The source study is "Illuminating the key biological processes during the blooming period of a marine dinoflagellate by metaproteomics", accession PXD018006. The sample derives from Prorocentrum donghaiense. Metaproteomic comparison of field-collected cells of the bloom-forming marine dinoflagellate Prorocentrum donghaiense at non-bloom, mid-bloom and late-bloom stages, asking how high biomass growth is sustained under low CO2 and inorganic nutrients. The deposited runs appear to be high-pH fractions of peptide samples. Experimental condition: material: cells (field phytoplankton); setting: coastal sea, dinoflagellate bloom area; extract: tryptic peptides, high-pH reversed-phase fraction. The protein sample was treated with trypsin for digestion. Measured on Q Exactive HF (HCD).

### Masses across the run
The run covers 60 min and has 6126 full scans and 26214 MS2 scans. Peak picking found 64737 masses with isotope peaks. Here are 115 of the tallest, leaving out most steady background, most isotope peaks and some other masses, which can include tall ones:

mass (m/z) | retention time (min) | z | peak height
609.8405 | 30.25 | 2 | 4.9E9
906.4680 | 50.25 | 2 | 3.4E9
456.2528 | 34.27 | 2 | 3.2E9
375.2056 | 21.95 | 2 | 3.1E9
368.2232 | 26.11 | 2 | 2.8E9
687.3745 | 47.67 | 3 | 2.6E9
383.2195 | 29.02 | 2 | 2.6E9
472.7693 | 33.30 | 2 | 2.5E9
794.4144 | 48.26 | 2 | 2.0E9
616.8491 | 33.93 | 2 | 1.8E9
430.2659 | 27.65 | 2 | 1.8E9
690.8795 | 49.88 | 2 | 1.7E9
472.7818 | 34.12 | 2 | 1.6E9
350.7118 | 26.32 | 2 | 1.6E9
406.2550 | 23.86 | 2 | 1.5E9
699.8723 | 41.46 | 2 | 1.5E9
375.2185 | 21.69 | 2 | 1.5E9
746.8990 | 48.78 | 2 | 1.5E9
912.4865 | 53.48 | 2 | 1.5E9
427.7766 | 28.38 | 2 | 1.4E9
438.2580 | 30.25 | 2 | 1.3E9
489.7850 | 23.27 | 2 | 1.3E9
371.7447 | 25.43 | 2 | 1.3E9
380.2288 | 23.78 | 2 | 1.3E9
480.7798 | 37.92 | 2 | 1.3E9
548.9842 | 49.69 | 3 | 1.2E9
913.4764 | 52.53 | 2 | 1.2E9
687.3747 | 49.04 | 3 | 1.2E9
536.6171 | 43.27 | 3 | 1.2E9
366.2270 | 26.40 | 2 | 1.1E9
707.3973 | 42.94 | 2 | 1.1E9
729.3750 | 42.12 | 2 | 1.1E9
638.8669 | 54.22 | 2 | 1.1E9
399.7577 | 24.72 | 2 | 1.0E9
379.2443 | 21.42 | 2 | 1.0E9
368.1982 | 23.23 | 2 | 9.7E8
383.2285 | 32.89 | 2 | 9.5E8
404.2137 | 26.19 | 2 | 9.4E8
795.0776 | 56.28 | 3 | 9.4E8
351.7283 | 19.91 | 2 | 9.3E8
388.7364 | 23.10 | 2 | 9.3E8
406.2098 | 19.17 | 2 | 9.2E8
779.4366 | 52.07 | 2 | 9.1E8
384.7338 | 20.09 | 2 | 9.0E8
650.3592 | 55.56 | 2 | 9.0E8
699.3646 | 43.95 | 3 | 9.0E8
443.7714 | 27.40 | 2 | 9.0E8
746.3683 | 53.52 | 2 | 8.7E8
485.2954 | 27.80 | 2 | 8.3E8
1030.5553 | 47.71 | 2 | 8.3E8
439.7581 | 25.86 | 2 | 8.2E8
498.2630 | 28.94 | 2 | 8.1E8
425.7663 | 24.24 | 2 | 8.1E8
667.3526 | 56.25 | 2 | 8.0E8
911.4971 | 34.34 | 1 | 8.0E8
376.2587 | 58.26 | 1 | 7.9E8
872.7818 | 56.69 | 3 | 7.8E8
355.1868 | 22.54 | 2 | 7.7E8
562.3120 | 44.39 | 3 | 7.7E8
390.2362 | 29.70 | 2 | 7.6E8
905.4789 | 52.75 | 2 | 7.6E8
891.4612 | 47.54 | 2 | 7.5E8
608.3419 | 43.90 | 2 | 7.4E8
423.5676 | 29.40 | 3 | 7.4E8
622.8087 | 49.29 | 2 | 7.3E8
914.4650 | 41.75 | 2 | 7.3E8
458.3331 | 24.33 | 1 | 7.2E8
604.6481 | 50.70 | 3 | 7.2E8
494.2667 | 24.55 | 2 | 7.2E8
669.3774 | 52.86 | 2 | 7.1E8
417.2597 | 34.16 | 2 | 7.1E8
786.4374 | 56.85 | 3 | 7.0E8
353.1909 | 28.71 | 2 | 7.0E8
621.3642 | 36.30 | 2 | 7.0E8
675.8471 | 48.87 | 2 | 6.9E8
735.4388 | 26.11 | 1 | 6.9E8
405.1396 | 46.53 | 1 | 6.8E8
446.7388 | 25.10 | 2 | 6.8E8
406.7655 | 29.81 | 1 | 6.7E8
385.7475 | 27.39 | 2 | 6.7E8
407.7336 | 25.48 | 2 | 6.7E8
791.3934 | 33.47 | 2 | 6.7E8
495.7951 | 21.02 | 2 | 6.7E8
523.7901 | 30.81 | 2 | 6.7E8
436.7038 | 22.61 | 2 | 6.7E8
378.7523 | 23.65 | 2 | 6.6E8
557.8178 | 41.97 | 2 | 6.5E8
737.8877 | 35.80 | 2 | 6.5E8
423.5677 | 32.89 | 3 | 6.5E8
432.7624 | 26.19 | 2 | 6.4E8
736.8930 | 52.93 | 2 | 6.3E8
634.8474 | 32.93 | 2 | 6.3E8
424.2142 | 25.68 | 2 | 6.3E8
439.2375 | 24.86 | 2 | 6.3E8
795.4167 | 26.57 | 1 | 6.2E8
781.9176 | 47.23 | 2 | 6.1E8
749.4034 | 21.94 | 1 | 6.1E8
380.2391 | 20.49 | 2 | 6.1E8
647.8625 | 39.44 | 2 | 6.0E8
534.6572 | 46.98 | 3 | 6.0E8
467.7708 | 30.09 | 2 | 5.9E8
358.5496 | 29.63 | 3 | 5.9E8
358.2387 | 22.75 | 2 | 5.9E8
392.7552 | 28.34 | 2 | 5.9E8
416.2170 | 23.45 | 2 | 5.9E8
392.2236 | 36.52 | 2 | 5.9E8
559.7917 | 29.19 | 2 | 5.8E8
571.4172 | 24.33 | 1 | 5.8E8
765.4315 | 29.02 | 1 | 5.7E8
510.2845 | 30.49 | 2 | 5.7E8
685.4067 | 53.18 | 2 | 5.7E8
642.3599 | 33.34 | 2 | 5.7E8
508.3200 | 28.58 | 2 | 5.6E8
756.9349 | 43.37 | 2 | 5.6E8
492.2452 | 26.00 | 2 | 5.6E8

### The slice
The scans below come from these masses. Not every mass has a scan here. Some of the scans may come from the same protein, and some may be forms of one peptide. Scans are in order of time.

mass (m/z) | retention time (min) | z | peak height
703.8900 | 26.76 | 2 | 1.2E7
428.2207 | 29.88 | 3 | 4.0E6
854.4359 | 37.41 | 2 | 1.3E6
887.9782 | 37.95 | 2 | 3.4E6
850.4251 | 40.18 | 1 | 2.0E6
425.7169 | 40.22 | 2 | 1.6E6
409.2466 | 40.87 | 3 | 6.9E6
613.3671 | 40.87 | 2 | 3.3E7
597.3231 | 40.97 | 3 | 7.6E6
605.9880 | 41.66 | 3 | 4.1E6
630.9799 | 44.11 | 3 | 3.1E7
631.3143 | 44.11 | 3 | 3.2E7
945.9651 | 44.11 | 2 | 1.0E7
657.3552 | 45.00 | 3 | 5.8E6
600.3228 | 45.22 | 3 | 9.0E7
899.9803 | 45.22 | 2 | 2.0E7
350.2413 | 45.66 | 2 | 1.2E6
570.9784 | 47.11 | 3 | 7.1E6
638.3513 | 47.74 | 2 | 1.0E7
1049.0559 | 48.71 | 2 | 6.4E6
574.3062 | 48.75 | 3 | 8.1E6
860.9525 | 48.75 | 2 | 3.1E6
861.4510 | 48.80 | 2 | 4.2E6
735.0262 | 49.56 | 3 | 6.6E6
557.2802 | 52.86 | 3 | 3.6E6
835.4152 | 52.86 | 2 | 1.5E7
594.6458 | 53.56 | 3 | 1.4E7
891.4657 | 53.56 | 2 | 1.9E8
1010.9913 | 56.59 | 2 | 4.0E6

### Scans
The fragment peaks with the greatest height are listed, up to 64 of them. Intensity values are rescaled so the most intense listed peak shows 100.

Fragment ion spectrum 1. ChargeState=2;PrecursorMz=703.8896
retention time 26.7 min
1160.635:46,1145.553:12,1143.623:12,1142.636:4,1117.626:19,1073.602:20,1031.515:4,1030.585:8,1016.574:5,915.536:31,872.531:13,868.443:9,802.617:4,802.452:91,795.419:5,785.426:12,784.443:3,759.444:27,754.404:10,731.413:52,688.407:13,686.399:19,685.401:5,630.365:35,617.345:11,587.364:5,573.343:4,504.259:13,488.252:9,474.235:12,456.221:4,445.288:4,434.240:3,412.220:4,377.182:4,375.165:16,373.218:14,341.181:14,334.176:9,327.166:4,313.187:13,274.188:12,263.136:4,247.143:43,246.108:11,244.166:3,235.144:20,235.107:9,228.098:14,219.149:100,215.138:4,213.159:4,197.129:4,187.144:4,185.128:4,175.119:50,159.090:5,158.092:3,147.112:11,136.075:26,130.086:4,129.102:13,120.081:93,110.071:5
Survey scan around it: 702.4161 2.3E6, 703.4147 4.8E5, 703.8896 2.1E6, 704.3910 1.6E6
Peak assignments:
- y1, 175.119
- y2, 274.188
- y3, 445.288
- y4, 573.343
- y5, 630.365
- y6, 731.413
- y7, 802.452
- y8, 915.536
- y9, 1016.574
- y10, 1073.602
- y11, 1160.635
- b2, 247.143
- b3, 334.176
- y1-NH3, 158.092
- y7-H2O, 784.443
- y7-NH3, 785.426
- y11-H2O, 1142.636
- b5-H2O, 474.235
- a2, 219.149
- IA internal, 185.128
- TI-CO internal, 187.144
- TI-H2O internal, 197.129
- TI internal, 215.138
- SGT-H2O internal, 228.098
- FS internal, 235.107
- SGT internal, 246.108
- immonium F, 120.081
Peptide matches:
1) VFSGTIATGQK[Carbamyl]VR, 0.90
Source protein: Tr-type G domain-containing protein (PCOR1329_LOCUS72743, A0ABN9X609, Prorocentrum cordatum)

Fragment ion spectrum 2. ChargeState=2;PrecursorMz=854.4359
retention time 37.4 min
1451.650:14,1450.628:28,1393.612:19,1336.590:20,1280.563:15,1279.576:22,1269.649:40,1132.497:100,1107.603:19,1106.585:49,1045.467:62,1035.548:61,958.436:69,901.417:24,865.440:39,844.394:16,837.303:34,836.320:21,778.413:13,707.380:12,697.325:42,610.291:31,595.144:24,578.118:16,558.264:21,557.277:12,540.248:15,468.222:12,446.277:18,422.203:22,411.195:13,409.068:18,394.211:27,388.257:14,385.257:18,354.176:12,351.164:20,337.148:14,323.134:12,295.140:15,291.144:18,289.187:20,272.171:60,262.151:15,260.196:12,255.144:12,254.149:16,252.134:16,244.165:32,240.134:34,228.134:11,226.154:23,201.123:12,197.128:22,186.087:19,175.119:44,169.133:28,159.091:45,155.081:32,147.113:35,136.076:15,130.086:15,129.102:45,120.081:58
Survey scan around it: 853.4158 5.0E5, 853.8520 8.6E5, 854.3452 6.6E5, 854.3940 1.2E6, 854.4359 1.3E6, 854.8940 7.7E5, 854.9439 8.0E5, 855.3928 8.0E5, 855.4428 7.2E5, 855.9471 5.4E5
Peak assignments:
- y1, 147.113
- y3, 289.187
- y4, 388.257
- y7, 707.380
- y8, 778.413
- y9, 865.440
- y11, 1035.548
- y12, 1106.585
- y13, 1269.649
- b2, 186.087
- y1-H2O, 129.102
- y1-NH3, 130.086
- y2-NH3, 201.123
- b4-NH3, 323.134
- b5-NH3, 422.203
- GPV internal, 254.149
- immonium Y, 136.076
Peptide matches:
1) ANGPVYAGLSASTMVAAK, 0.99
Source protein: Uncharacterized protein (PCOR1329_LOCUS24921, A0ABN9RZ78, Prorocentrum cordatum)

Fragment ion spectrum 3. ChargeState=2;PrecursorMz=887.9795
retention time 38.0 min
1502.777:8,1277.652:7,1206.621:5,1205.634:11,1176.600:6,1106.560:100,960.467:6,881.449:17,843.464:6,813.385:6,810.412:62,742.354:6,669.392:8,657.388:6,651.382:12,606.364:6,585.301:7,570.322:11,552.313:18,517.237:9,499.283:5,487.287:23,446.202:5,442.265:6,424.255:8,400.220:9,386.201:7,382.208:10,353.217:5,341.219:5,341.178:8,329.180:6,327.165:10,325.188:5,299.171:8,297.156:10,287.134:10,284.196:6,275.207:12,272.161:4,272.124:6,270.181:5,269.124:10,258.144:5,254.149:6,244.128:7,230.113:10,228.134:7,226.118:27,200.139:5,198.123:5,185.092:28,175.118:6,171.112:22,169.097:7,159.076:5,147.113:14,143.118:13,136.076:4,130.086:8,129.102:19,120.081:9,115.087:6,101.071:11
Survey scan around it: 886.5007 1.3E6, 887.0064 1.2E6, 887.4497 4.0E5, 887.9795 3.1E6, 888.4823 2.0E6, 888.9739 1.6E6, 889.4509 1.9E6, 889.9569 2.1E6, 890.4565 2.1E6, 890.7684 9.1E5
Peak assignments:
- y1, 147.113
- y5, 585.301
- y8, 810.412
- y9, 881.449
- y11, 1106.560
- y12, 1205.634
- b2, 171.112
- b3, 284.196
- b4, 341.219
- b5, 442.265
- b6, 570.322
- b7, 669.392
- y1-H2O, 129.102
- y1-NH3, 130.086
- b5-H2O, 424.255
- b6-H2O, 552.313
- b7-H2O, 651.382
- a2, 143.118
- GT internal, 159.076
- AP internal, 169.097
- PQ-CO internal, 198.123
- QV-CO internal, 200.139
- PQ internal, 226.118
- QV internal, 228.134
- TQ internal, 230.113
- LGT-H2O internal, 254.149
- GTQ-H2O internal, 269.124
- VLG internal, 270.181
- LGT internal, 272.161
- GTQ internal, 287.134
- PQA internal, 297.156
- QVP internal, 325.188
- TQV internal, 329.180
- GTQV internal, 386.201
- LGTQ internal, 400.220
- PGAGY internal, 446.202
- PGAGYA internal, 517.237
- immonium Q, 101.071
- immonium F, 120.081
- immonium Y, 136.076
Peptide matches:
1) AVLGTQVPQAPGAGYAFK, 0.99
Source protein: 3-methyl-2-oxobutanoate dehydrogenase (2-methylpropanoyl-transferring) (PCOR1329_LOCUS2803, A0ABN9PKY0, Prorocentrum cordatum)

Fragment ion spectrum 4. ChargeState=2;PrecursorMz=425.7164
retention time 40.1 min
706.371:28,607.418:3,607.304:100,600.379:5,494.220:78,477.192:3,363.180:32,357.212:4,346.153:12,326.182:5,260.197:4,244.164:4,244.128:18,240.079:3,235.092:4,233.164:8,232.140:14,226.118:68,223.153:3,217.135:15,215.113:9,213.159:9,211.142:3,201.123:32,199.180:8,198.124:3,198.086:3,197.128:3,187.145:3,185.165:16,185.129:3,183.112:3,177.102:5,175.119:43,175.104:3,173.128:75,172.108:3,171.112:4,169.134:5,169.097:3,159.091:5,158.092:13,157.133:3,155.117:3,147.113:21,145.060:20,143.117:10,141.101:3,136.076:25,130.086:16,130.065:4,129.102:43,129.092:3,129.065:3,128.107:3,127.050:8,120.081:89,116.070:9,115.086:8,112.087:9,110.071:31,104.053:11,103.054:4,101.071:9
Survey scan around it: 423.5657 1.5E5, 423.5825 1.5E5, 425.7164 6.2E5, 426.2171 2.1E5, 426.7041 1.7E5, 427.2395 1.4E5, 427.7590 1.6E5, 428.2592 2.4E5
Peak assignments:
- y1, 175.119
- y2, 232.140
- y3, 363.180
- y4, 494.220
- y5, 607.304
- y6, 706.371
- b1, 145.060
- b2, 244.128
- b3, 357.212
- y1-NH3, 158.092
- y2-NH3, 215.113
- y3-NH3, 346.153
- y4-NH3, 477.192
- b2-H2O, 226.118
- VL-CO internal, 185.165
- VL internal, 213.159
- immonium M, 104.053
- immonium R-NH3, 112.087
Peptide matches:
1) [Carbamyl]-TVLMMGR, 0.90
Source protein: Tr-type G domain-containing protein (PCOR1329_LOCUS72743, A0ABN9X609, Prorocentrum cordatum)

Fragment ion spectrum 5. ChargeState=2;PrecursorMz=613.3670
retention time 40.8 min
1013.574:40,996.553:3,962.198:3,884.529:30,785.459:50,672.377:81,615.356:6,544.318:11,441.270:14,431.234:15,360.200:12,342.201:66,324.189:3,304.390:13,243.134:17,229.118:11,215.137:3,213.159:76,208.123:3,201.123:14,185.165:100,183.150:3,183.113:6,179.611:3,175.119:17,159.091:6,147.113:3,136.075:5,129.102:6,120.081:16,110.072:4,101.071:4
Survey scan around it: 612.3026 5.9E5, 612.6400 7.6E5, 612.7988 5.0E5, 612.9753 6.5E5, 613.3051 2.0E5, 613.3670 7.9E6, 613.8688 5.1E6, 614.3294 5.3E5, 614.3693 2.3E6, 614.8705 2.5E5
Peak assignments:
- y1, 175.119
- y3, 360.200
- y4, 431.234
- y5, 544.318
- y6, 615.356
- y7, 672.377
- y8, 785.459
- y9, 884.529
- y10, 1013.574
- b2, 213.159
- b3, 342.201
- b4, 441.270
- y10-NH3, 996.553
- b3-H2O, 324.189
- a2, 185.165
- EV-CO internal, 201.123
- LE-CO internal, 215.137
- EV internal, 229.118
- LE internal, 243.134
- immonium Q, 101.071
Peptide matches:
1) VLEVIGALAGQR, 0.99
Source protein: Protein kinase domain-containing protein (PCOR1329_LOCUS28547, A0ABN9SCD7, Prorocentrum cordatum)

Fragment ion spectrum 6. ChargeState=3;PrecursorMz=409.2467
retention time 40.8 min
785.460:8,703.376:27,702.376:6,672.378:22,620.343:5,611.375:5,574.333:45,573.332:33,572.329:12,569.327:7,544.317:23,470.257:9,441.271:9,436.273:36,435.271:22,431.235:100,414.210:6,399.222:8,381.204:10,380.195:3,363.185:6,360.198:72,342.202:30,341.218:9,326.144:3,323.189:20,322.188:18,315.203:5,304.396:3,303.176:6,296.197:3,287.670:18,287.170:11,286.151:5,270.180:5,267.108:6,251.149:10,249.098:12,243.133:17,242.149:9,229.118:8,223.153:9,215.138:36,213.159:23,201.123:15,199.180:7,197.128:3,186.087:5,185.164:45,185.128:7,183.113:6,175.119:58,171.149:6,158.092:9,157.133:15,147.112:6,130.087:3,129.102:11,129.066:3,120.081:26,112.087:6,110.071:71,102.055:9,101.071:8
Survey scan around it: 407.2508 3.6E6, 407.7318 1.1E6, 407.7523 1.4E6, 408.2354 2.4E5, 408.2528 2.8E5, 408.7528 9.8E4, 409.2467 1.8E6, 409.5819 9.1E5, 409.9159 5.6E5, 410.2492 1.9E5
The same neutral mass as scan 5, at another charge and at about the same time. Shared peaks include that scan's b3, b4, y1, y3, y4, y5, y7 and y8.
Peak assignments:
- y1, 175.119
- y2, 303.176
- y3, 360.198
- y4, 431.235
- y5, 544.317
- y7, 672.378
- y8, 785.460
- b2, 213.159
- b3, 342.202
- b4, 441.271
- b6, 611.375
- y1-NH3, 158.092
- y2-NH3, 286.151
- y4-NH3, 414.210
- a2, 185.164
- IGA internal, 242.149
- VIG internal, 270.180
- VIGA internal, 341.218
- EVIG internal, 399.222
- immonium Q, 101.071
- immonium E, 102.055
- immonium R-NH3, 112.087
Peptide matches:
1) VLEVIGALAGQR, 0.99
Source protein: Protein kinase domain-containing protein (PCOR1329_LOCUS28547, A0ABN9SCD7, Prorocentrum cordatum)

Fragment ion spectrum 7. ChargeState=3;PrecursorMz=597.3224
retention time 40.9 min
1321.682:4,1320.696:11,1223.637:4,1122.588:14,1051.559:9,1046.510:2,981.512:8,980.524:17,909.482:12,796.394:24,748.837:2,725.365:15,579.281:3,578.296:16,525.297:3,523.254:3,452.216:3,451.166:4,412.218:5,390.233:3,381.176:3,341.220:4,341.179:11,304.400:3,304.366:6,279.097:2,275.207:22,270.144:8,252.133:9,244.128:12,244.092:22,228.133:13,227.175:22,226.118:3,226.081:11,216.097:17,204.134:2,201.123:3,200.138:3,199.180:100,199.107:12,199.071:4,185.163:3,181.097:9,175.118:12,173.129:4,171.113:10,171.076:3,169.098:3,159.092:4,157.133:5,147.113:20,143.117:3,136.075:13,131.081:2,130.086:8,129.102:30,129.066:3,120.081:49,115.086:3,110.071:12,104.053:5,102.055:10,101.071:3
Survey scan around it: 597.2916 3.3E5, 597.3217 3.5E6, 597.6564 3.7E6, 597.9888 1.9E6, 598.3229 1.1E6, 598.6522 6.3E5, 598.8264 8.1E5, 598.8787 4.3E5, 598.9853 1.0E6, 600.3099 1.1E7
Peak assignments:
- y1, 147.113
- y2, 275.207
- y3, 390.233
- y5, 578.296
- y6, 725.365
- y7, 796.394
- y8, 909.482
- y9, 980.524
- y10, 1051.559
- y11, 1122.588
- y12, 1223.637
- y13, 1320.696
- b2, 227.175
- b3, 341.220
- y1-H2O, 129.102
- y1-NH3, 130.086
- y4-H2O(2+), 252.133
- a2, 199.180
- PT-CO internal, 171.113
- PT-H2O internal, 181.097
- PT internal, 199.107
- IN-CO internal, 200.138
- NE-CO internal, 216.097
- NE-H2O internal, 226.081
- IN internal, 228.133
- NE internal, 244.092
- DK internal, 244.128
- PTA internal, 270.144
- PTAA internal, 341.179
- PTAAA internal, 412.218
- FGMD internal, 451.166
- immonium E, 102.055
- immonium M, 104.053
- immonium F, 120.081
Peptide matches:
1) IINEPTAAALAFGMDKK, 0.75

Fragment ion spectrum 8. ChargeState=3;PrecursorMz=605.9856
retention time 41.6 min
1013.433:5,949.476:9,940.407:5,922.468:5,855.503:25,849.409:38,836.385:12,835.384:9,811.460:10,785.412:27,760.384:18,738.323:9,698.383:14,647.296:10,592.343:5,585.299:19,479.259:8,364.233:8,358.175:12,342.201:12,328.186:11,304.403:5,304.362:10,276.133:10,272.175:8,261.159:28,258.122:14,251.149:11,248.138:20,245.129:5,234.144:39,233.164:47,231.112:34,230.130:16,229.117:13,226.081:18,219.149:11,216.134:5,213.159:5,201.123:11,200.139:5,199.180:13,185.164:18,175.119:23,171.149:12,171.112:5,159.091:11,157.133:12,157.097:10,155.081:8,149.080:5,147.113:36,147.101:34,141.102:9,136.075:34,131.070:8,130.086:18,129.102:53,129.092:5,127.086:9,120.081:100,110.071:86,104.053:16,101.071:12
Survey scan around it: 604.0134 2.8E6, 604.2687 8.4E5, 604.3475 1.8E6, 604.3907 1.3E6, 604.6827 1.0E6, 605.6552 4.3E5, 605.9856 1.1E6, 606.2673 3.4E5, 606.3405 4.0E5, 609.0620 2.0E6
Peak assignments:
- y1, 147.113
- y2, 234.144
- y8, 849.409
- b2, 276.133
- y1-H2O, 129.102
- y1-NH3, 130.086
- y2-H2O, 216.134
- y8-CH4SO, 785.412
- y9-CH4SO, 922.468
- b2-H2O, 258.122
- b3-NH3, 358.175
- b5-H2O, 585.299
- b6-H2O, 698.383
- b7-H2O, 811.460
- a1, 101.071
- a2, 248.138
- VLD internal, 328.186
- LDI internal, 342.201
- IIH internal, 364.233
- DIIH internal, 479.259
- immonium M, 104.053
- immonium H, 110.071
- immonium F, 120.081
Peptide matches:
1) QFVLDIIHPSM[Oxidation]ANVSK as its M+1 isotope, 0.75
Source protein: 40S ribosomal protein S24 (PCOR1329_LOCUS54026, A0ABN9V2P3, Prorocentrum cordatum), if the peptide is right

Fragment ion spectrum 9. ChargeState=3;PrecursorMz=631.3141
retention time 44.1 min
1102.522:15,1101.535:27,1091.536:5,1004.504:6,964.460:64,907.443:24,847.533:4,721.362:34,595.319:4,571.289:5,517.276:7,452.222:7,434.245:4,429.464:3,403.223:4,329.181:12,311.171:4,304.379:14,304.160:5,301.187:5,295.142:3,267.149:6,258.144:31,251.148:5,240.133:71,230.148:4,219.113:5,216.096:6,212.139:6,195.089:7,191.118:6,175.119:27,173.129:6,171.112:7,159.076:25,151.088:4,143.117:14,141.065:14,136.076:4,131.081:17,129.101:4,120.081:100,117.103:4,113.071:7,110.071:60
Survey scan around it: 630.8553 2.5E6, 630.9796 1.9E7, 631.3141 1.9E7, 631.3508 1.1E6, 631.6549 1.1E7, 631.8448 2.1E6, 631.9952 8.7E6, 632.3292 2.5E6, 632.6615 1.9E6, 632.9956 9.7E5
Peak assignments:
- y1, 175.119
- y2, 304.160
- y3, 403.223
- y4, 517.276
- y6, 721.362
- y7, 907.443
- y8, 964.460
- y9, 1101.535
- b2, 159.076
- b3, 258.144
- b4, 329.181
- b2-H2O, 141.065
- b3-H2O, 240.133
- b4-H2O, 311.171
- a2, 131.081
- a3, 230.148
- a4, 301.187
- VA-CO internal, 143.117
- VA internal, 171.112
- AF-CO internal, 191.118
- HG internal, 195.089
- AF internal, 219.113
- LH internal, 251.148
- immonium H, 110.071
- immonium F, 120.081
Peptide matches:
1) GTVAFGSGLHGWGFNVER as its M+1 isotope, 0.99
Source protein: Tr-type G domain-containing protein (PCOR1329_LOCUS72743, A0ABN9X609, Prorocentrum cordatum)

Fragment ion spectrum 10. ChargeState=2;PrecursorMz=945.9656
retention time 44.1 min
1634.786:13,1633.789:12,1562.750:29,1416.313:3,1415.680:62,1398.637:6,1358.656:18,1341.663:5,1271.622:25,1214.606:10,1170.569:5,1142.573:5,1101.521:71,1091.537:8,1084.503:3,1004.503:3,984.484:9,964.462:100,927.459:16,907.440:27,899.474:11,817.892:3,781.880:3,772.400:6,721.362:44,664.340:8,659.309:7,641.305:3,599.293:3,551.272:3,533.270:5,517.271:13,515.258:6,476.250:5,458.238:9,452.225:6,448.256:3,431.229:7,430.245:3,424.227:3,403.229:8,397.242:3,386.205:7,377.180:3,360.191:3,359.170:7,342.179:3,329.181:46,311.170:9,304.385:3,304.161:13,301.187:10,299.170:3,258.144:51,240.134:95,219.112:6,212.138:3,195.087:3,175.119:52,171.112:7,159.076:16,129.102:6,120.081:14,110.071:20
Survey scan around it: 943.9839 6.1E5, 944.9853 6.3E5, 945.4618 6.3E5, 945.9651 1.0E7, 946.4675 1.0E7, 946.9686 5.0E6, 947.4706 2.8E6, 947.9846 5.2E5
Peak assignments:
- y1, 175.119
- y2, 304.161
- y3, 403.229
- y4, 517.271
- y5, 664.340
- y6, 721.362
- y7, 907.440
- y8, 964.462
- y9, 1101.521
- y10, 1214.606
- y11, 1271.622
- y12, 1358.656
- y13, 1415.680
- y14, 1562.750
- y14(2+), 781.880
- y15, 1633.789
- b2, 159.076
- b3, 258.144
- b4, 329.181
- b5, 476.250
- b6, 533.270
- b10, 927.459
- b11, 984.484
- b12, 1170.569
- y3-NH3, 386.205
- y9-NH3, 1084.503
- y10-NH3(2+), 599.293
- b3-H2O, 240.134
- b4-H2O, 311.170
- b5-H2O, 458.238
- b6-H2O, 515.258
- b8-H2O, 659.309
- b9-H2O, 772.400
- a4, 301.187
- a5, 448.256
- a10, 899.474
- a12, 1142.573
- VA internal, 171.112
- HG internal, 195.087
- AF internal, 219.112
- immonium H, 110.071
- immonium F, 120.081
- y15 13C, 1634.786
Peptide matches:
1) GTVAFGSGLHGWGFNVER, 0.99
Source protein: Tr-type G domain-containing protein (PCOR1329_LOCUS72743, A0ABN9X609, Prorocentrum cordatum)

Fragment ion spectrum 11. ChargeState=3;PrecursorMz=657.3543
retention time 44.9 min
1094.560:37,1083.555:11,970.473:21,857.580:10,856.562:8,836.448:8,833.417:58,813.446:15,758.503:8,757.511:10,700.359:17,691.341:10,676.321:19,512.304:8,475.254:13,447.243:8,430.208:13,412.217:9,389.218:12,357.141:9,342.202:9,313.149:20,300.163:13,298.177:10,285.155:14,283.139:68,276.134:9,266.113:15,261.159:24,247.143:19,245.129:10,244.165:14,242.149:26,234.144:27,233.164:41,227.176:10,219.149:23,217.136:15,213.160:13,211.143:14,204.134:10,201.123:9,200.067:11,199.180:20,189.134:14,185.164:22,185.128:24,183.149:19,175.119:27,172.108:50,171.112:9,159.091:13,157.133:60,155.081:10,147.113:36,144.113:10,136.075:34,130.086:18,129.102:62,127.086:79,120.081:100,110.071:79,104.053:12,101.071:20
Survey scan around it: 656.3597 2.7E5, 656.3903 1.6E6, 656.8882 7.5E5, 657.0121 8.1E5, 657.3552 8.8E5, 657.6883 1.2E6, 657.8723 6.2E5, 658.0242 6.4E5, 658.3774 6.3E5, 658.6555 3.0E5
Peak assignments:
- y1, 147.113
- y2, 234.144
- y8, 833.417
- y9, 970.473
- y10, 1083.555
- b1, 172.108
- b2, 300.163
- y1-H2O, 129.102
- y1-NH3, 130.086
- b2-NH3, 283.139
- b3-NH3, 430.208
- a1, 144.113
- ANV internal, 285.155
- LDI internal, 342.202
- FVLD internal, 475.254
- immonium Q, 101.071
- immonium M, 104.053
- immonium H, 110.071
- immonium F, 120.081
Peptide matches:
1) [Carbamyl]-KQFVLDIIHPSMANVSK, 0.55
2) K[Carbamyl]QFVLDIIHPSMANVSK, 0.35
Source protein: 40S ribosomal protein S24 (PCOR1329_LOCUS54026, A0ABN9V2P3, Prorocentrum cordatum)

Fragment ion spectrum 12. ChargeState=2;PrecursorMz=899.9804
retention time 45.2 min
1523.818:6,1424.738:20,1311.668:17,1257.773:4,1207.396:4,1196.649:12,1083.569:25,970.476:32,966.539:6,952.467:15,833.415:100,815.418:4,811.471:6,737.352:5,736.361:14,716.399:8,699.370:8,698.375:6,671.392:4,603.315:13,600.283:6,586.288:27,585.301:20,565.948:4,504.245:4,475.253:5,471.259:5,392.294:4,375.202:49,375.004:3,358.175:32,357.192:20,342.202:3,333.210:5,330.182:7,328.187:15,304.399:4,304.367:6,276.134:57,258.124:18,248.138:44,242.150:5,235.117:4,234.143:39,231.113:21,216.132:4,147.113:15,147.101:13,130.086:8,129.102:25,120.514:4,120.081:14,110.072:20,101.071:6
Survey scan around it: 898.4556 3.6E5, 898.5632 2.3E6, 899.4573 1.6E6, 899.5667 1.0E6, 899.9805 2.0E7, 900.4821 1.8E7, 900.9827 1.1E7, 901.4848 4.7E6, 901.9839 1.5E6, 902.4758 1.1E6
Peak assignments:
- y1, 147.113
- y2, 234.143
- y3, 333.210
- y7, 736.361
- y8, 833.415
- y9, 970.476
- y10, 1083.569
- y11, 1196.649
- y12, 1311.668
- y13, 1424.738
- y14, 1523.818
- b2, 276.134
- b3, 375.202
- b5, 603.315
- b6, 716.399
- b8, 966.539
- y1-H2O, 129.102
- y1-NH3, 130.086
- y2-H2O, 216.132
- y8-H2O, 815.418
- y9-H2O, 952.467
- b2-H2O, 258.124
- b3-H2O, 357.192
- b3-NH3, 358.175
- b4-NH3, 471.259
- b5-H2O, 585.301
- b5-NH3, 586.288
- b6-H2O, 698.375
- b6-NH3, 699.370
- b7-H2O, 811.471
- b8-NH3(2+), 475.253
- a1, 101.071
- a2, 248.138
- HP internal, 235.117
- VLD internal, 328.187
- LDI internal, 342.202
- PSMANV internal, 600.283
- immonium H, 110.072
- immonium F, 120.081
Peptide matches:
1) QFVLDIIHPSMANVSK, 0.99
Source protein: 40S ribosomal protein S24 (PCOR1329_LOCUS54026, A0ABN9V2P3, Prorocentrum cordatum)

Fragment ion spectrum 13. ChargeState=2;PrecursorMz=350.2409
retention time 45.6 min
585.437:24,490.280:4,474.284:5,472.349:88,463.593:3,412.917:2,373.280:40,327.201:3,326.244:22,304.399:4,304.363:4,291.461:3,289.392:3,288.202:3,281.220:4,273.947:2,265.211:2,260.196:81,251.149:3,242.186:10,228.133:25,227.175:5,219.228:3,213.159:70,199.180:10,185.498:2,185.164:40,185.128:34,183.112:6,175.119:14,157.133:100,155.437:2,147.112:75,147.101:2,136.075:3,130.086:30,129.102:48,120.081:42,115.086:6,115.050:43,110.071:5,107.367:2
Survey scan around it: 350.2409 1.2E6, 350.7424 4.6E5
Peak assignments: none
Peptide matches: not identified

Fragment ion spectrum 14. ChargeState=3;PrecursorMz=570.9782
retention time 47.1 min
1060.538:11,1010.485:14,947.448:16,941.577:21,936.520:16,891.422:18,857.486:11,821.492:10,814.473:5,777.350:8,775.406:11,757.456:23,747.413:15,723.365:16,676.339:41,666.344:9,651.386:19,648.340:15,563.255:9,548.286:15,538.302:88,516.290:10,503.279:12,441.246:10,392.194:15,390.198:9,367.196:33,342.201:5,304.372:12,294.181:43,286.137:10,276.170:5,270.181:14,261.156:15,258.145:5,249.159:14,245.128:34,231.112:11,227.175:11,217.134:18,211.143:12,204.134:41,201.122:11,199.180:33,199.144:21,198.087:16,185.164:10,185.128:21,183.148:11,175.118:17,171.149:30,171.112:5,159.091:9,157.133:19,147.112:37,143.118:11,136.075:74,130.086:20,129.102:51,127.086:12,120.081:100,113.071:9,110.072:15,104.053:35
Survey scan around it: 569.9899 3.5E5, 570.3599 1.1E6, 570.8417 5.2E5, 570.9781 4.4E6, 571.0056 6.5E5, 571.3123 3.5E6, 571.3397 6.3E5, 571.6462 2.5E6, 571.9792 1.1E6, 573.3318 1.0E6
Peak assignments:
- y1, 147.112
- y2, 294.181
- y3, 441.246
- y4, 538.302
- y5, 651.386
- y7, 821.492
- y8, 936.520
- b3(2+), 217.134
- b4, 548.286
- b5, 676.339
- b6, 775.406
- b8, 947.448
- b9, 1060.538
- y1-H2O, 129.102
- y1-NH3, 130.086
- y2-H2O, 276.170
- a2, 249.159
- a5, 648.340
- a6, 747.413
- GI-CO internal, 143.118
- GI internal, 171.112
- LP-CO internal, 183.148
- IL-CO internal, 199.180
- LP internal, 211.143
- IL internal, 227.175
- PF internal, 245.128
- N[Deamidated]GI internal, 286.137
- PFF internal, 392.194
- YRDQ internal, 563.255
- immonium F, 120.081
- immonium Y, 136.075
Peptide matches:
1) IYRDQVN[Deamidated]GILPFFK, 0.99
Source protein: Adenylate kinase (PCOR1329_LOCUS63371, A0ABN9W286, Prorocentrum cordatum)

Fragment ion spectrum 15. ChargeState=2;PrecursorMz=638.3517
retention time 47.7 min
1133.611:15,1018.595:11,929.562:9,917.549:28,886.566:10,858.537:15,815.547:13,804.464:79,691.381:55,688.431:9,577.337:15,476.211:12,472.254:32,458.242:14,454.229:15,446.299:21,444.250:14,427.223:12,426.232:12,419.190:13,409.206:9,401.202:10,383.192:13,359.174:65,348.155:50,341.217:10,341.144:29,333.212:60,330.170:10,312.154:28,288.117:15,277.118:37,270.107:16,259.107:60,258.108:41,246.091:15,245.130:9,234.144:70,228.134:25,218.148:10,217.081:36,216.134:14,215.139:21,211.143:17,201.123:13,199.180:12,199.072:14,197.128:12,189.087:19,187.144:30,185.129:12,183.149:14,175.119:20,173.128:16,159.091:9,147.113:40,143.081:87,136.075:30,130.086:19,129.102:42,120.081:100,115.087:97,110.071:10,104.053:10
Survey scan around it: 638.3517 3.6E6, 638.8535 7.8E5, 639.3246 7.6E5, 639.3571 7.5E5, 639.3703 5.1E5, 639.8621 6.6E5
Peak assignments:
- y1, 147.113
- y2, 234.144
- y3, 333.212
- y4, 446.299
- y5, 577.337
- y6, 691.381
- y7, 804.464
- y8, 917.549
- y9, 1018.595
- b2, 143.081
- b3, 258.108
- y1-H2O, 129.102
- y1-NH3, 130.086
- y2-H2O, 216.134
- b4-H2O, 341.144
- b5-H2O, 454.229
- a2, 115.087
- TL-CO internal, 187.144
- DT-CO internal, 189.087
- TL-H2O internal, 197.128
- DT-H2O internal, 199.072
- TL internal, 215.139
- DT internal, 217.081
- LN internal, 228.134
- MI internal, 245.130
- NM internal, 246.091
- ADT-H2O internal, 270.107
- ADT internal, 288.117
- LLN internal, 341.217
- LNM internal, 359.174
- ADTL internal, 401.202
- NMIV internal, 458.242
- LLNM internal, 472.254
- immonium M, 104.053
Peptide matches:
1) AADTLLNMIVSK, 0.99
Source protein: Tr-type G domain-containing protein (PCOR1329_LOCUS72743, A0ABN9X609, Prorocentrum cordatum)

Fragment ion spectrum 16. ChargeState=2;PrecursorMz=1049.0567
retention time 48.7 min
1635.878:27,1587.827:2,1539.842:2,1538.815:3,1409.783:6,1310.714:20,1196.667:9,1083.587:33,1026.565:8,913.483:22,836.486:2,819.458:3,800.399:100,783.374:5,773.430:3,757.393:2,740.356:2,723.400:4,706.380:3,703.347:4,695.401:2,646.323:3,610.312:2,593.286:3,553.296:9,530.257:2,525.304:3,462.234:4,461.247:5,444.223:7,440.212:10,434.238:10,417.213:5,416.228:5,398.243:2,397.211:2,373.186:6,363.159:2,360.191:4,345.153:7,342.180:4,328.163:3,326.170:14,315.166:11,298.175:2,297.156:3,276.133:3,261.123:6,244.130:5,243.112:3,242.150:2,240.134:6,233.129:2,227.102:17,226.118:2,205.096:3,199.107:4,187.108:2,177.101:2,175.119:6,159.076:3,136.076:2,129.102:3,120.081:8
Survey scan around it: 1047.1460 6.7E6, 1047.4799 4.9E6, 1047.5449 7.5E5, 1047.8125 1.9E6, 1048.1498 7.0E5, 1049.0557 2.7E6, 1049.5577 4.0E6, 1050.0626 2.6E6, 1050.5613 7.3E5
Peak assignments:
- y1, 175.119
- y4, 461.247
- y6, 646.323
- y7, 703.347
- y8, 800.399
- y9, 913.483
- y10, 1026.565
- y11, 1083.587
- y12, 1196.667
- y13, 1310.714
- y14, 1409.783
- y15, 1538.815
- y16, 1635.878
- b2, 159.076
- b4, 315.166
- b5, 462.234
- y8-NH3, 783.374
- b3-H2O, 240.134
- b4-H2O, 297.156
- b5-H2O, 444.223
- a5, 434.238
- GF-CO internal, 177.101
- SV internal, 187.108
- PE-CO internal, 199.107
- GF internal, 205.096
- SVG-H2O internal, 226.118
- PE internal, 227.102
- SVG internal, 244.130
- PEV internal, 326.170
- PEVN internal, 440.212
- PEVNL internal, 553.296
- immonium F, 120.081
Peptide matches:
1) ASVGFPEVNLGLLPGGQGTQR, 0.99
Source protein: Enoyl-CoA hydratase (PCOR1329_LOCUS8748, A0ABN9Q4L5, Prorocentrum cordatum)

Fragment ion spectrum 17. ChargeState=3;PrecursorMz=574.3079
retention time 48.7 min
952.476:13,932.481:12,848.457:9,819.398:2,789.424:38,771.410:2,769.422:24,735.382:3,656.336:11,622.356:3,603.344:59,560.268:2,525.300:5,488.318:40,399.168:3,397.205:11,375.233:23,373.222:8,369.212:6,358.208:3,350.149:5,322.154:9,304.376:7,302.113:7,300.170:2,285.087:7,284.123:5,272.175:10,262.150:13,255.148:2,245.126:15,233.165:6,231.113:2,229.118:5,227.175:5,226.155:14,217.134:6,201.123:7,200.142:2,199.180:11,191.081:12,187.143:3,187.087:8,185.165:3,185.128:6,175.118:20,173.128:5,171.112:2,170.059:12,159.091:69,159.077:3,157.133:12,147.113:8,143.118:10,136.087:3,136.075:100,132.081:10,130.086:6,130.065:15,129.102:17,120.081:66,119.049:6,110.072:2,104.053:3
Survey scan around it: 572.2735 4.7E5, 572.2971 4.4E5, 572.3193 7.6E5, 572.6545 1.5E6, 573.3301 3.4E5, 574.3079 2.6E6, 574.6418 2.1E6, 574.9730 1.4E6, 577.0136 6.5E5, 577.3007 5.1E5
Peak assignments:
- y1, 175.118
- y2, 262.150
- y3, 375.233
- y4, 488.318
- y5, 603.344
- y6, 789.424
- y7, 952.476
- b2, 245.126
- b3, 373.222
- b6, 656.336
- b7, 769.422
- b8, 932.481
- y3-NH3, 358.208
- y6-H2O, 771.410
- a2, 217.134
- GI-CO internal, 143.118
- GI internal, 171.112
- LS-CO internal, 173.128
- LL-CO internal, 199.180
- LS internal, 201.123
- PK internal, 226.155
- LL internal, 227.175
- DL internal, 229.118
- PEG internal, 284.123
- WD internal, 302.113
- YW-CO internal, 322.154
- YW internal, 350.149
- PEGI internal, 397.205
- PEGIY internal, 560.268
- PKPEGI internal, 622.356
- immonium F, 120.081
- immonium Y, 136.075
- immonium W, 159.091
Peptide matches:
1) FPKPEGIYWDLLSR, 0.99
Source protein: 5-formyltetrahydrofolate cyclo-ligase (PCOR1329_LOCUS20585, A0ABN9RGQ3, Prorocentrum cordatum)

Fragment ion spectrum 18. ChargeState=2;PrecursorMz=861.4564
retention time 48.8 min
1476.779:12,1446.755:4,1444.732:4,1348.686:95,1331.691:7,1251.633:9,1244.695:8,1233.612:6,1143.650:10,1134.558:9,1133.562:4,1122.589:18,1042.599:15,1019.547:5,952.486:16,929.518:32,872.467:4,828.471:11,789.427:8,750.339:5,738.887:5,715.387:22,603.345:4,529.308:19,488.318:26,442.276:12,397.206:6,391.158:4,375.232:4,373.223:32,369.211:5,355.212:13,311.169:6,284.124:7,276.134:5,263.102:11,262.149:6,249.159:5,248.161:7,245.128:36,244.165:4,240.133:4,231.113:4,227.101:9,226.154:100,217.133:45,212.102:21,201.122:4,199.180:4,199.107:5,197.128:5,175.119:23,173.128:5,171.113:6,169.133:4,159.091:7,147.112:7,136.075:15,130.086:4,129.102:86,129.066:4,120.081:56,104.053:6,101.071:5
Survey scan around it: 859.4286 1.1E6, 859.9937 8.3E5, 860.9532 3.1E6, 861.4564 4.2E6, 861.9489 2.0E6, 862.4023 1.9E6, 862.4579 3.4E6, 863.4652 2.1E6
Peak assignments:
- y1, 175.119
- y2, 262.149
- y3, 375.232
- y4, 488.318
- y5, 603.345
- y6, 789.427
- y7, 952.486
- y9, 1122.589
- y10, 1251.633
- y11, 1348.686
- y12, 1476.779
- y12(2+), 738.887
- b2, 245.128
- b3, 373.223
- b3-H2O, 355.212
- a2, 217.133
- GI internal, 171.113
- LS-CO internal, 173.128
- PE-CO internal, 199.107
- LS internal, 201.122
- PK internal, 226.154
- PE internal, 227.101
- PEG internal, 284.124
- PEGI internal, 397.206
- immonium F, 120.081
- immonium Y, 136.075
- immonium W, 159.091
Peptide matches:
1) FPKPEGIYWDLLSR as its M+1 isotope, 0.99
Source protein: 5-formyltetrahydrofolate cyclo-ligase (PCOR1329_LOCUS20585, A0ABN9RGQ3, Prorocentrum cordatum)

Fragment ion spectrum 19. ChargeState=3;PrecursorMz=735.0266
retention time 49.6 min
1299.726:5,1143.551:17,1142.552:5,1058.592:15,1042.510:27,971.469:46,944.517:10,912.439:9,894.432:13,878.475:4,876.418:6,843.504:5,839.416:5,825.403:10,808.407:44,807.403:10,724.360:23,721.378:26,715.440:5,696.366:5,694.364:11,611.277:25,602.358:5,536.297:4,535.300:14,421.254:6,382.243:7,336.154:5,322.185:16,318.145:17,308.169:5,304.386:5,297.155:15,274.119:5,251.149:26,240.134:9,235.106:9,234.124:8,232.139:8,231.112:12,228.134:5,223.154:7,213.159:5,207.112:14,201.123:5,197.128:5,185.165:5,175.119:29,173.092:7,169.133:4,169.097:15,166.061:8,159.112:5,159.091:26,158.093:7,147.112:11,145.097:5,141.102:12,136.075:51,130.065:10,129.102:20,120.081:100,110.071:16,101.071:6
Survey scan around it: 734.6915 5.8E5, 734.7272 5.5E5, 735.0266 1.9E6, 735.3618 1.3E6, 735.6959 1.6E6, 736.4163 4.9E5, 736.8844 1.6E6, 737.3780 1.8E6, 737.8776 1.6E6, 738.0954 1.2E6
Peak assignments:
- y1, 175.119
- y2, 322.185
- y3, 421.254
- y4, 535.300
- y5, 721.378
- y6, 808.407
- y7, 971.469
- y8, 1042.510
- y9, 1143.551
- b2, 251.149
- b3, 308.169
- b6, 611.277
- b7, 724.360
- b8, 825.403
- b9, 912.439
- y1-NH3, 158.093
- b8-H2O, 807.403
- b9-H2O, 894.432
- b11-H2O, 1142.552
- a2, 223.154
- a7, 696.366
- TA-CO internal, 145.097
- TA internal, 173.092
- SF-CO internal, 207.112
- SF internal, 235.106
- SW internal, 274.119
- TSF-H2O internal, 318.145
- TSF internal, 336.154
- immonium H, 110.071
- immonium F, 120.081
- immonium Y, 136.075
- immonium W, 159.091
Peptide matches:
1) LHGSTDITSFTAYSWNVFR as its M+1 isotope, 0.99
Source protein: ER lumen protein-retaining receptor (PCOR1329_LOCUS68906, A0ABN9WN39, Prorocentrum cordatum)

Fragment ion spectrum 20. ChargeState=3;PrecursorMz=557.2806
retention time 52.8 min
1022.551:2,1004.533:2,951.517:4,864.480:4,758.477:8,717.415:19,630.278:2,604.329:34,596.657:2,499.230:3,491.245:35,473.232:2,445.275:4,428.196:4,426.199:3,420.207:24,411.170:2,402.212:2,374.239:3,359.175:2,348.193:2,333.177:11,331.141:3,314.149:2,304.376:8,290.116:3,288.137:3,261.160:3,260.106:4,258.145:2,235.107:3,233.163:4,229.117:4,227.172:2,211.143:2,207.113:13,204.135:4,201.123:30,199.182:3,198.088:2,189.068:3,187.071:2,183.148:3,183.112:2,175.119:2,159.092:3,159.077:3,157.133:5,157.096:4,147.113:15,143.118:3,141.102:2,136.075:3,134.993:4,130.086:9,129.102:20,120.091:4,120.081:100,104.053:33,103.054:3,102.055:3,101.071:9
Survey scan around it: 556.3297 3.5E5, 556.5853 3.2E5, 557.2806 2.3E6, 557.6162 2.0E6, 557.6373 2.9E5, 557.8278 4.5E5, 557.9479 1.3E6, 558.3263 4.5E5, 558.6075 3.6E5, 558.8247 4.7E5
Peak assignments:
- y1, 147.113
- y3, 333.177
- y4, 420.207
- y5, 491.245
- y6, 604.329
- y7, 717.415
- y8, 864.480
- y9, 951.517
- y10, 1022.551
- b2, 157.096
- b3, 288.137
- b4, 359.175
- y1-NH3, 130.086
- y2-H2O, 258.145
- y5-H2O, 473.232
- y10-H2O, 1004.533
- b6-H2O, 499.230
- b7-H2O, 630.278
- a2, 129.102
- AS internal, 159.077
- GE internal, 187.071
- GM internal, 189.068
- SF-CO internal, 207.113
- FL-CO internal, 233.163
- SF internal, 235.107
- GMA internal, 260.106
- FL internal, 261.160
- ASM internal, 290.116
- GMAA internal, 331.141
- SFL internal, 348.193
- immonium E, 102.055
- immonium M, 104.053
- immonium F, 120.081
Peptide matches:
1) VGMAASMASFLLASGEK, 0.99
Source protein: ATP-dependent Clp protease proteolytic subunit (PCOR1329_LOCUS76733, A0ABN9XLG2, Prorocentrum cordatum)

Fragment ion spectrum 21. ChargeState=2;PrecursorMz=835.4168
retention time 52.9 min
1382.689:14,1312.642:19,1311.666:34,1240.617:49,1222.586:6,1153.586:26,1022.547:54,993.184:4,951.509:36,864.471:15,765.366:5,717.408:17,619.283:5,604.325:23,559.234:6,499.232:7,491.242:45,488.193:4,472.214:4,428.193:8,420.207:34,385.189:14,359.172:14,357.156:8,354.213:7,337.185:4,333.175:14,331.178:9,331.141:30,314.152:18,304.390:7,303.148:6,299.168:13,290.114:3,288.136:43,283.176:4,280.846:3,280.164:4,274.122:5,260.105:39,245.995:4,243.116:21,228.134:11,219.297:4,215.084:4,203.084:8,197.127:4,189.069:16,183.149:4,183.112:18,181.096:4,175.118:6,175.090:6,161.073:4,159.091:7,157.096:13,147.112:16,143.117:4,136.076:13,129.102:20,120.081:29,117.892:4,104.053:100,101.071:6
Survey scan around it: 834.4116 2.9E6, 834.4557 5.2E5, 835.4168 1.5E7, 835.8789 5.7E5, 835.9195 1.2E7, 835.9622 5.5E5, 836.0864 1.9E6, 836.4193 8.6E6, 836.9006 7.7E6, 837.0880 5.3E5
The same neutral mass as scan 20, in a different charge state and at about the same time. Recurring here: that scan's y3, y4, y5, y6, y7, y8, y9 and y10.
Peak assignments:
- y1, 147.112
- y3, 333.175
- y4, 420.207
- y5, 491.242
- y6, 604.325
- y7, 717.408
- y8, 864.471
- y9, 951.509
- y10, 1022.547
- y11, 1153.586
- y12, 1240.617
- y13, 1311.666
- y14, 1382.689
- b2, 157.096
- b3, 288.136
- b4, 359.172
- b6-H2O, 499.232
- a2, 129.102
- a4, 331.178
- GM-CO internal, 161.073
- MA-CO internal, 175.090
- GM internal, 189.069
- MA internal, 203.084
- GMA internal, 260.105
- MAA internal, 274.122
- ASM internal, 290.114
- GMAA internal, 331.141
- immonium M, 104.053
- immonium F, 120.081
Peptide matches:
1) VGMAASMASFLLASGEK, 0.99
Source protein: ATP-dependent Clp protease proteolytic subunit (PCOR1329_LOCUS76733, A0ABN9XLG2, Prorocentrum cordatum)

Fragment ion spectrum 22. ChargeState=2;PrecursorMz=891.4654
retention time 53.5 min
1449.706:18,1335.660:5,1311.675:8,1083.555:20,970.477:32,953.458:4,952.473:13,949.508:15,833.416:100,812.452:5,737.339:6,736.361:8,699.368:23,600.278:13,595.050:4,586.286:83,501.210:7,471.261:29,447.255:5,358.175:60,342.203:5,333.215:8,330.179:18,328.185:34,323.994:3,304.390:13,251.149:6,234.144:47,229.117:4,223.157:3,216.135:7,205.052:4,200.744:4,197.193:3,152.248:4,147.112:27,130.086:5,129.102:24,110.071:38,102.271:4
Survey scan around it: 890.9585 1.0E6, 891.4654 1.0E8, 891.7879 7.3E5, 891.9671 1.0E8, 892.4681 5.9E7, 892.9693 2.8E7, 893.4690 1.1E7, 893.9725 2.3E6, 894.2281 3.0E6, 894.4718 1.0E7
Relative to scan 12, the neutral mass is about 17.03 Da lighter. Recurring here: scan 12's y1, y2, y3, y7, y8, y9, y10 and y12. Shifted by that mass: scan 12's b3 to 358.175, b5 to 586.286, b6 to 699.368, b8 to 949.508.
Peak assignments:
- y1, 147.112
- y2, 234.144
- y3, 333.215
- y4, 447.255
- y7, 736.361
- y8, 833.416
- y9, 970.477
- y10, 1083.555
- y12, 1311.675
- b3, 358.175
- b4, 471.261
- b5, 586.286
- b6, 699.368
- b7, 812.452
- b8, 949.508
- b12, 1335.660
- b13, 1449.706
- y1-H2O, 129.102
- y1-NH3, 130.086
- y2-H2O, 216.135
- y9-H2O, 952.473
- y9-NH3, 953.458
- a3, 330.179
- IH-CO internal, 223.157
- LD internal, 229.117
- IH internal, 251.149
- VLD internal, 328.185
- LDI internal, 342.203
- PSMAN internal, 501.210
- PSMANV internal, 600.278
- immonium H, 110.071
Peptide matches:
1) [Gln->pyro-Glu]-QFVLDIIHPSMANVSK, 0.99
Source protein: 40S ribosomal protein S24 (PCOR1329_LOCUS54026, A0ABN9V2P3, Prorocentrum cordatum)

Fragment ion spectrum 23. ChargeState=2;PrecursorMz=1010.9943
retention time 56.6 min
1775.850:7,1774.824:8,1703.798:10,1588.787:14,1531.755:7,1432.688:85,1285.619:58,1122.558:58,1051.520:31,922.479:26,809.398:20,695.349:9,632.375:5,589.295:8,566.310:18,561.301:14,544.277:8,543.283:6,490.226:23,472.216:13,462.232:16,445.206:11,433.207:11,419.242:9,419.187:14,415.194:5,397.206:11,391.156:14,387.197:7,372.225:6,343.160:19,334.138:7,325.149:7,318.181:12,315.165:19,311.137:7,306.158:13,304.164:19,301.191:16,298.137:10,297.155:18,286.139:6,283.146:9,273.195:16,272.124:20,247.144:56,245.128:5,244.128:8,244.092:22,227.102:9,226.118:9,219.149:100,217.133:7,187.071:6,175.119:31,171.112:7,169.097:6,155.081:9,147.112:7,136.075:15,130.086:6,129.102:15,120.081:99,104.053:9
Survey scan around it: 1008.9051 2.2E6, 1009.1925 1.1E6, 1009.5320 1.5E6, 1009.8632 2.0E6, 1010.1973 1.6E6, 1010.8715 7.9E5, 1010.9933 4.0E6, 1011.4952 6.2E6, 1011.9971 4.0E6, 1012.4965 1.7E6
Peak assignments:
- y1, 175.119
- y2, 306.158
- y3, 419.242
- y4, 566.310
- y5, 695.349
- y6, 809.398
- y7, 922.479
- y8, 1051.520
- y9, 1122.558
- y10, 1285.619
- y11, 1432.688
- y12, 1531.755
- y13, 1588.787
- y14, 1703.798
- b2, 247.144
- b3, 318.181
- b4, 433.207
- b5, 490.226
- b6, 589.295
- b4-H2O, 415.194
- b5-H2O, 472.216
- a2, 219.149
- a5, 462.232
- a6, 561.301
- VA internal, 171.112
- AD internal, 187.071
- NE internal, 244.092
- DGV internal, 272.124
- VAD internal, 286.139
- GVF internal, 304.164
- FY internal, 311.137
- VADG internal, 343.160
- immonium M, 104.053
- immonium F, 120.081
- immonium Y, 136.075
Peptide matches:
1) FVADGVFYAELNEFLMR, 0.99
Source protein: 40S ribosomal protein S3 (PCOR1329_LOCUS20157, A0ABN9RFS7, Prorocentrum cordatum)

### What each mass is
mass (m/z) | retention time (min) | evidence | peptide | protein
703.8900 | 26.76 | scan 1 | VFSGTIATGQK[Carbamyl]VR | Tr-type G domain-containing protein (A0ABN9X609)
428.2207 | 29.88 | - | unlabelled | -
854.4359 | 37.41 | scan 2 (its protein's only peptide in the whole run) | ANGPVYAGLSASTMVAAK | Uncharacterized protein (A0ABN9RZ78) (rests on one peptide)
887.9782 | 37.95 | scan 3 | AVLGTQVPQAPGAGYAFK | 3-methyl-2-oxobutanoate dehydrogenase (2-methylpropanoyl-transferring) (A0ABN9PKY0)
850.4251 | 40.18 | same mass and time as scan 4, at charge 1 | [Carbamyl]-TVLMMGR | Tr-type G domain-containing protein (A0ABN9X609)
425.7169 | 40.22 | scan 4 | [Carbamyl]-TVLMMGR | Tr-type G domain-containing protein (A0ABN9X609)
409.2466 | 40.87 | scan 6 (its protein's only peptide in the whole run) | VLEVIGALAGQR | Protein kinase domain-containing protein (A0ABN9SCD7) (rests on one peptide)
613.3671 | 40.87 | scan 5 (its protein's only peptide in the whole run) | VLEVIGALAGQR | Protein kinase domain-containing protein (A0ABN9SCD7) (rests on one peptide)
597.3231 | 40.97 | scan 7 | IINEPTAAALAFGMDKK (uncertain) | -
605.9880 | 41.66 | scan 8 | QFVLDIIHPSM[Oxidation]ANVSK as its M+1 isotope (uncertain) | 40S ribosomal protein S24 (A0ABN9V2P3), if the peptide is right
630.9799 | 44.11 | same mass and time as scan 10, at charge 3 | GTVAFGSGLHGWGFNVER | Tr-type G domain-containing protein (A0ABN9X609)
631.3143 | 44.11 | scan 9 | GTVAFGSGLHGWGFNVER as its M+1 isotope | Tr-type G domain-containing protein (A0ABN9X609)
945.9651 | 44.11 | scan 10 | GTVAFGSGLHGWGFNVER | Tr-type G domain-containing protein (A0ABN9X609)
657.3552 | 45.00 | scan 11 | [Carbamyl]-KQFVLDIIHPSMANVSK (site uncertain) | 40S ribosomal protein S24 (A0ABN9V2P3)
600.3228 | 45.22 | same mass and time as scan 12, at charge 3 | QFVLDIIHPSMANVSK | 40S ribosomal protein S24 (A0ABN9V2P3)
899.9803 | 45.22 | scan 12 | QFVLDIIHPSMANVSK | 40S ribosomal protein S24 (A0ABN9V2P3)
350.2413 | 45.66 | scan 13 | unlabelled | -
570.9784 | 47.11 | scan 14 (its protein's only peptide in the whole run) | IYRDQVN[Deamidated]GILPFFK | Adenylate kinase (A0ABN9W286) (rests on one peptide)
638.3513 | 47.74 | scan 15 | AADTLLNMIVSK | Tr-type G domain-containing protein (A0ABN9X609)
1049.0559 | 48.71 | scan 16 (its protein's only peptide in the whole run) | ASVGFPEVNLGLLPGGQGTQR | Enoyl-CoA hydratase (A0ABN9Q4L5) (rests on one peptide)
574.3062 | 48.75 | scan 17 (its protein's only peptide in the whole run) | FPKPEGIYWDLLSR | 5-formyltetrahydrofolate cyclo-ligase (A0ABN9RGQ3) (rests on one peptide)
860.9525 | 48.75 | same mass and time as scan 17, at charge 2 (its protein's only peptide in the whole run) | FPKPEGIYWDLLSR | 5-formyltetrahydrofolate cyclo-ligase (A0ABN9RGQ3) (rests on one peptide)
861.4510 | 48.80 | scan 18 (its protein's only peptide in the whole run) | FPKPEGIYWDLLSR as its M+1 isotope | 5-formyltetrahydrofolate cyclo-ligase (A0ABN9RGQ3) (rests on one peptide)
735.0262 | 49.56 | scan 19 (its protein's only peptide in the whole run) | LHGSTDITSFTAYSWNVFR as its M+1 isotope | ER lumen protein-retaining receptor (A0ABN9WN39) (rests on one peptide)
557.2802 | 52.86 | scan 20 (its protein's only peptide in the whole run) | VGMAASMASFLLASGEK | ATP-dependent Clp protease proteolytic subunit (A0ABN9XLG2) (rests on one peptide)
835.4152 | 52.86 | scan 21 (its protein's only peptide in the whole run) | VGMAASMASFLLASGEK | ATP-dependent Clp protease proteolytic subunit (A0ABN9XLG2) (rests on one peptide)
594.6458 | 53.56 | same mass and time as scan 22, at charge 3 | [Gln->pyro-Glu]-QFVLDIIHPSMANVSK | 40S ribosomal protein S24 (A0ABN9V2P3)
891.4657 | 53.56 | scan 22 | [Gln->pyro-Glu]-QFVLDIIHPSMANVSK | 40S ribosomal protein S24 (A0ABN9V2P3)
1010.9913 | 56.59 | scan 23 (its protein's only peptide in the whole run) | FVADGVFYAELNEFLMR | 40S ribosomal protein S3 (A0ABN9RFS7) (rests on one peptide)

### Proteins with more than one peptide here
- Scans 1, 4, 9, 10 and 15: 4 peptides of Tr-type G domain-containing protein (PCOR1329_LOCUS72743, A0ABN9X609, Prorocentrum cordatum). These scans cover residues 178-195, 302-313, 372-384 and 406-412 of its 1016 residues.
- Scans 11, 12 and 22: 2 peptides of 40S ribosomal protein S24 (PCOR1329_LOCUS54026, A0ABN9V2P3, Prorocentrum cordatum). These scans cover residues 20-36 of its 1340 residues. Scan 8 may belong here too.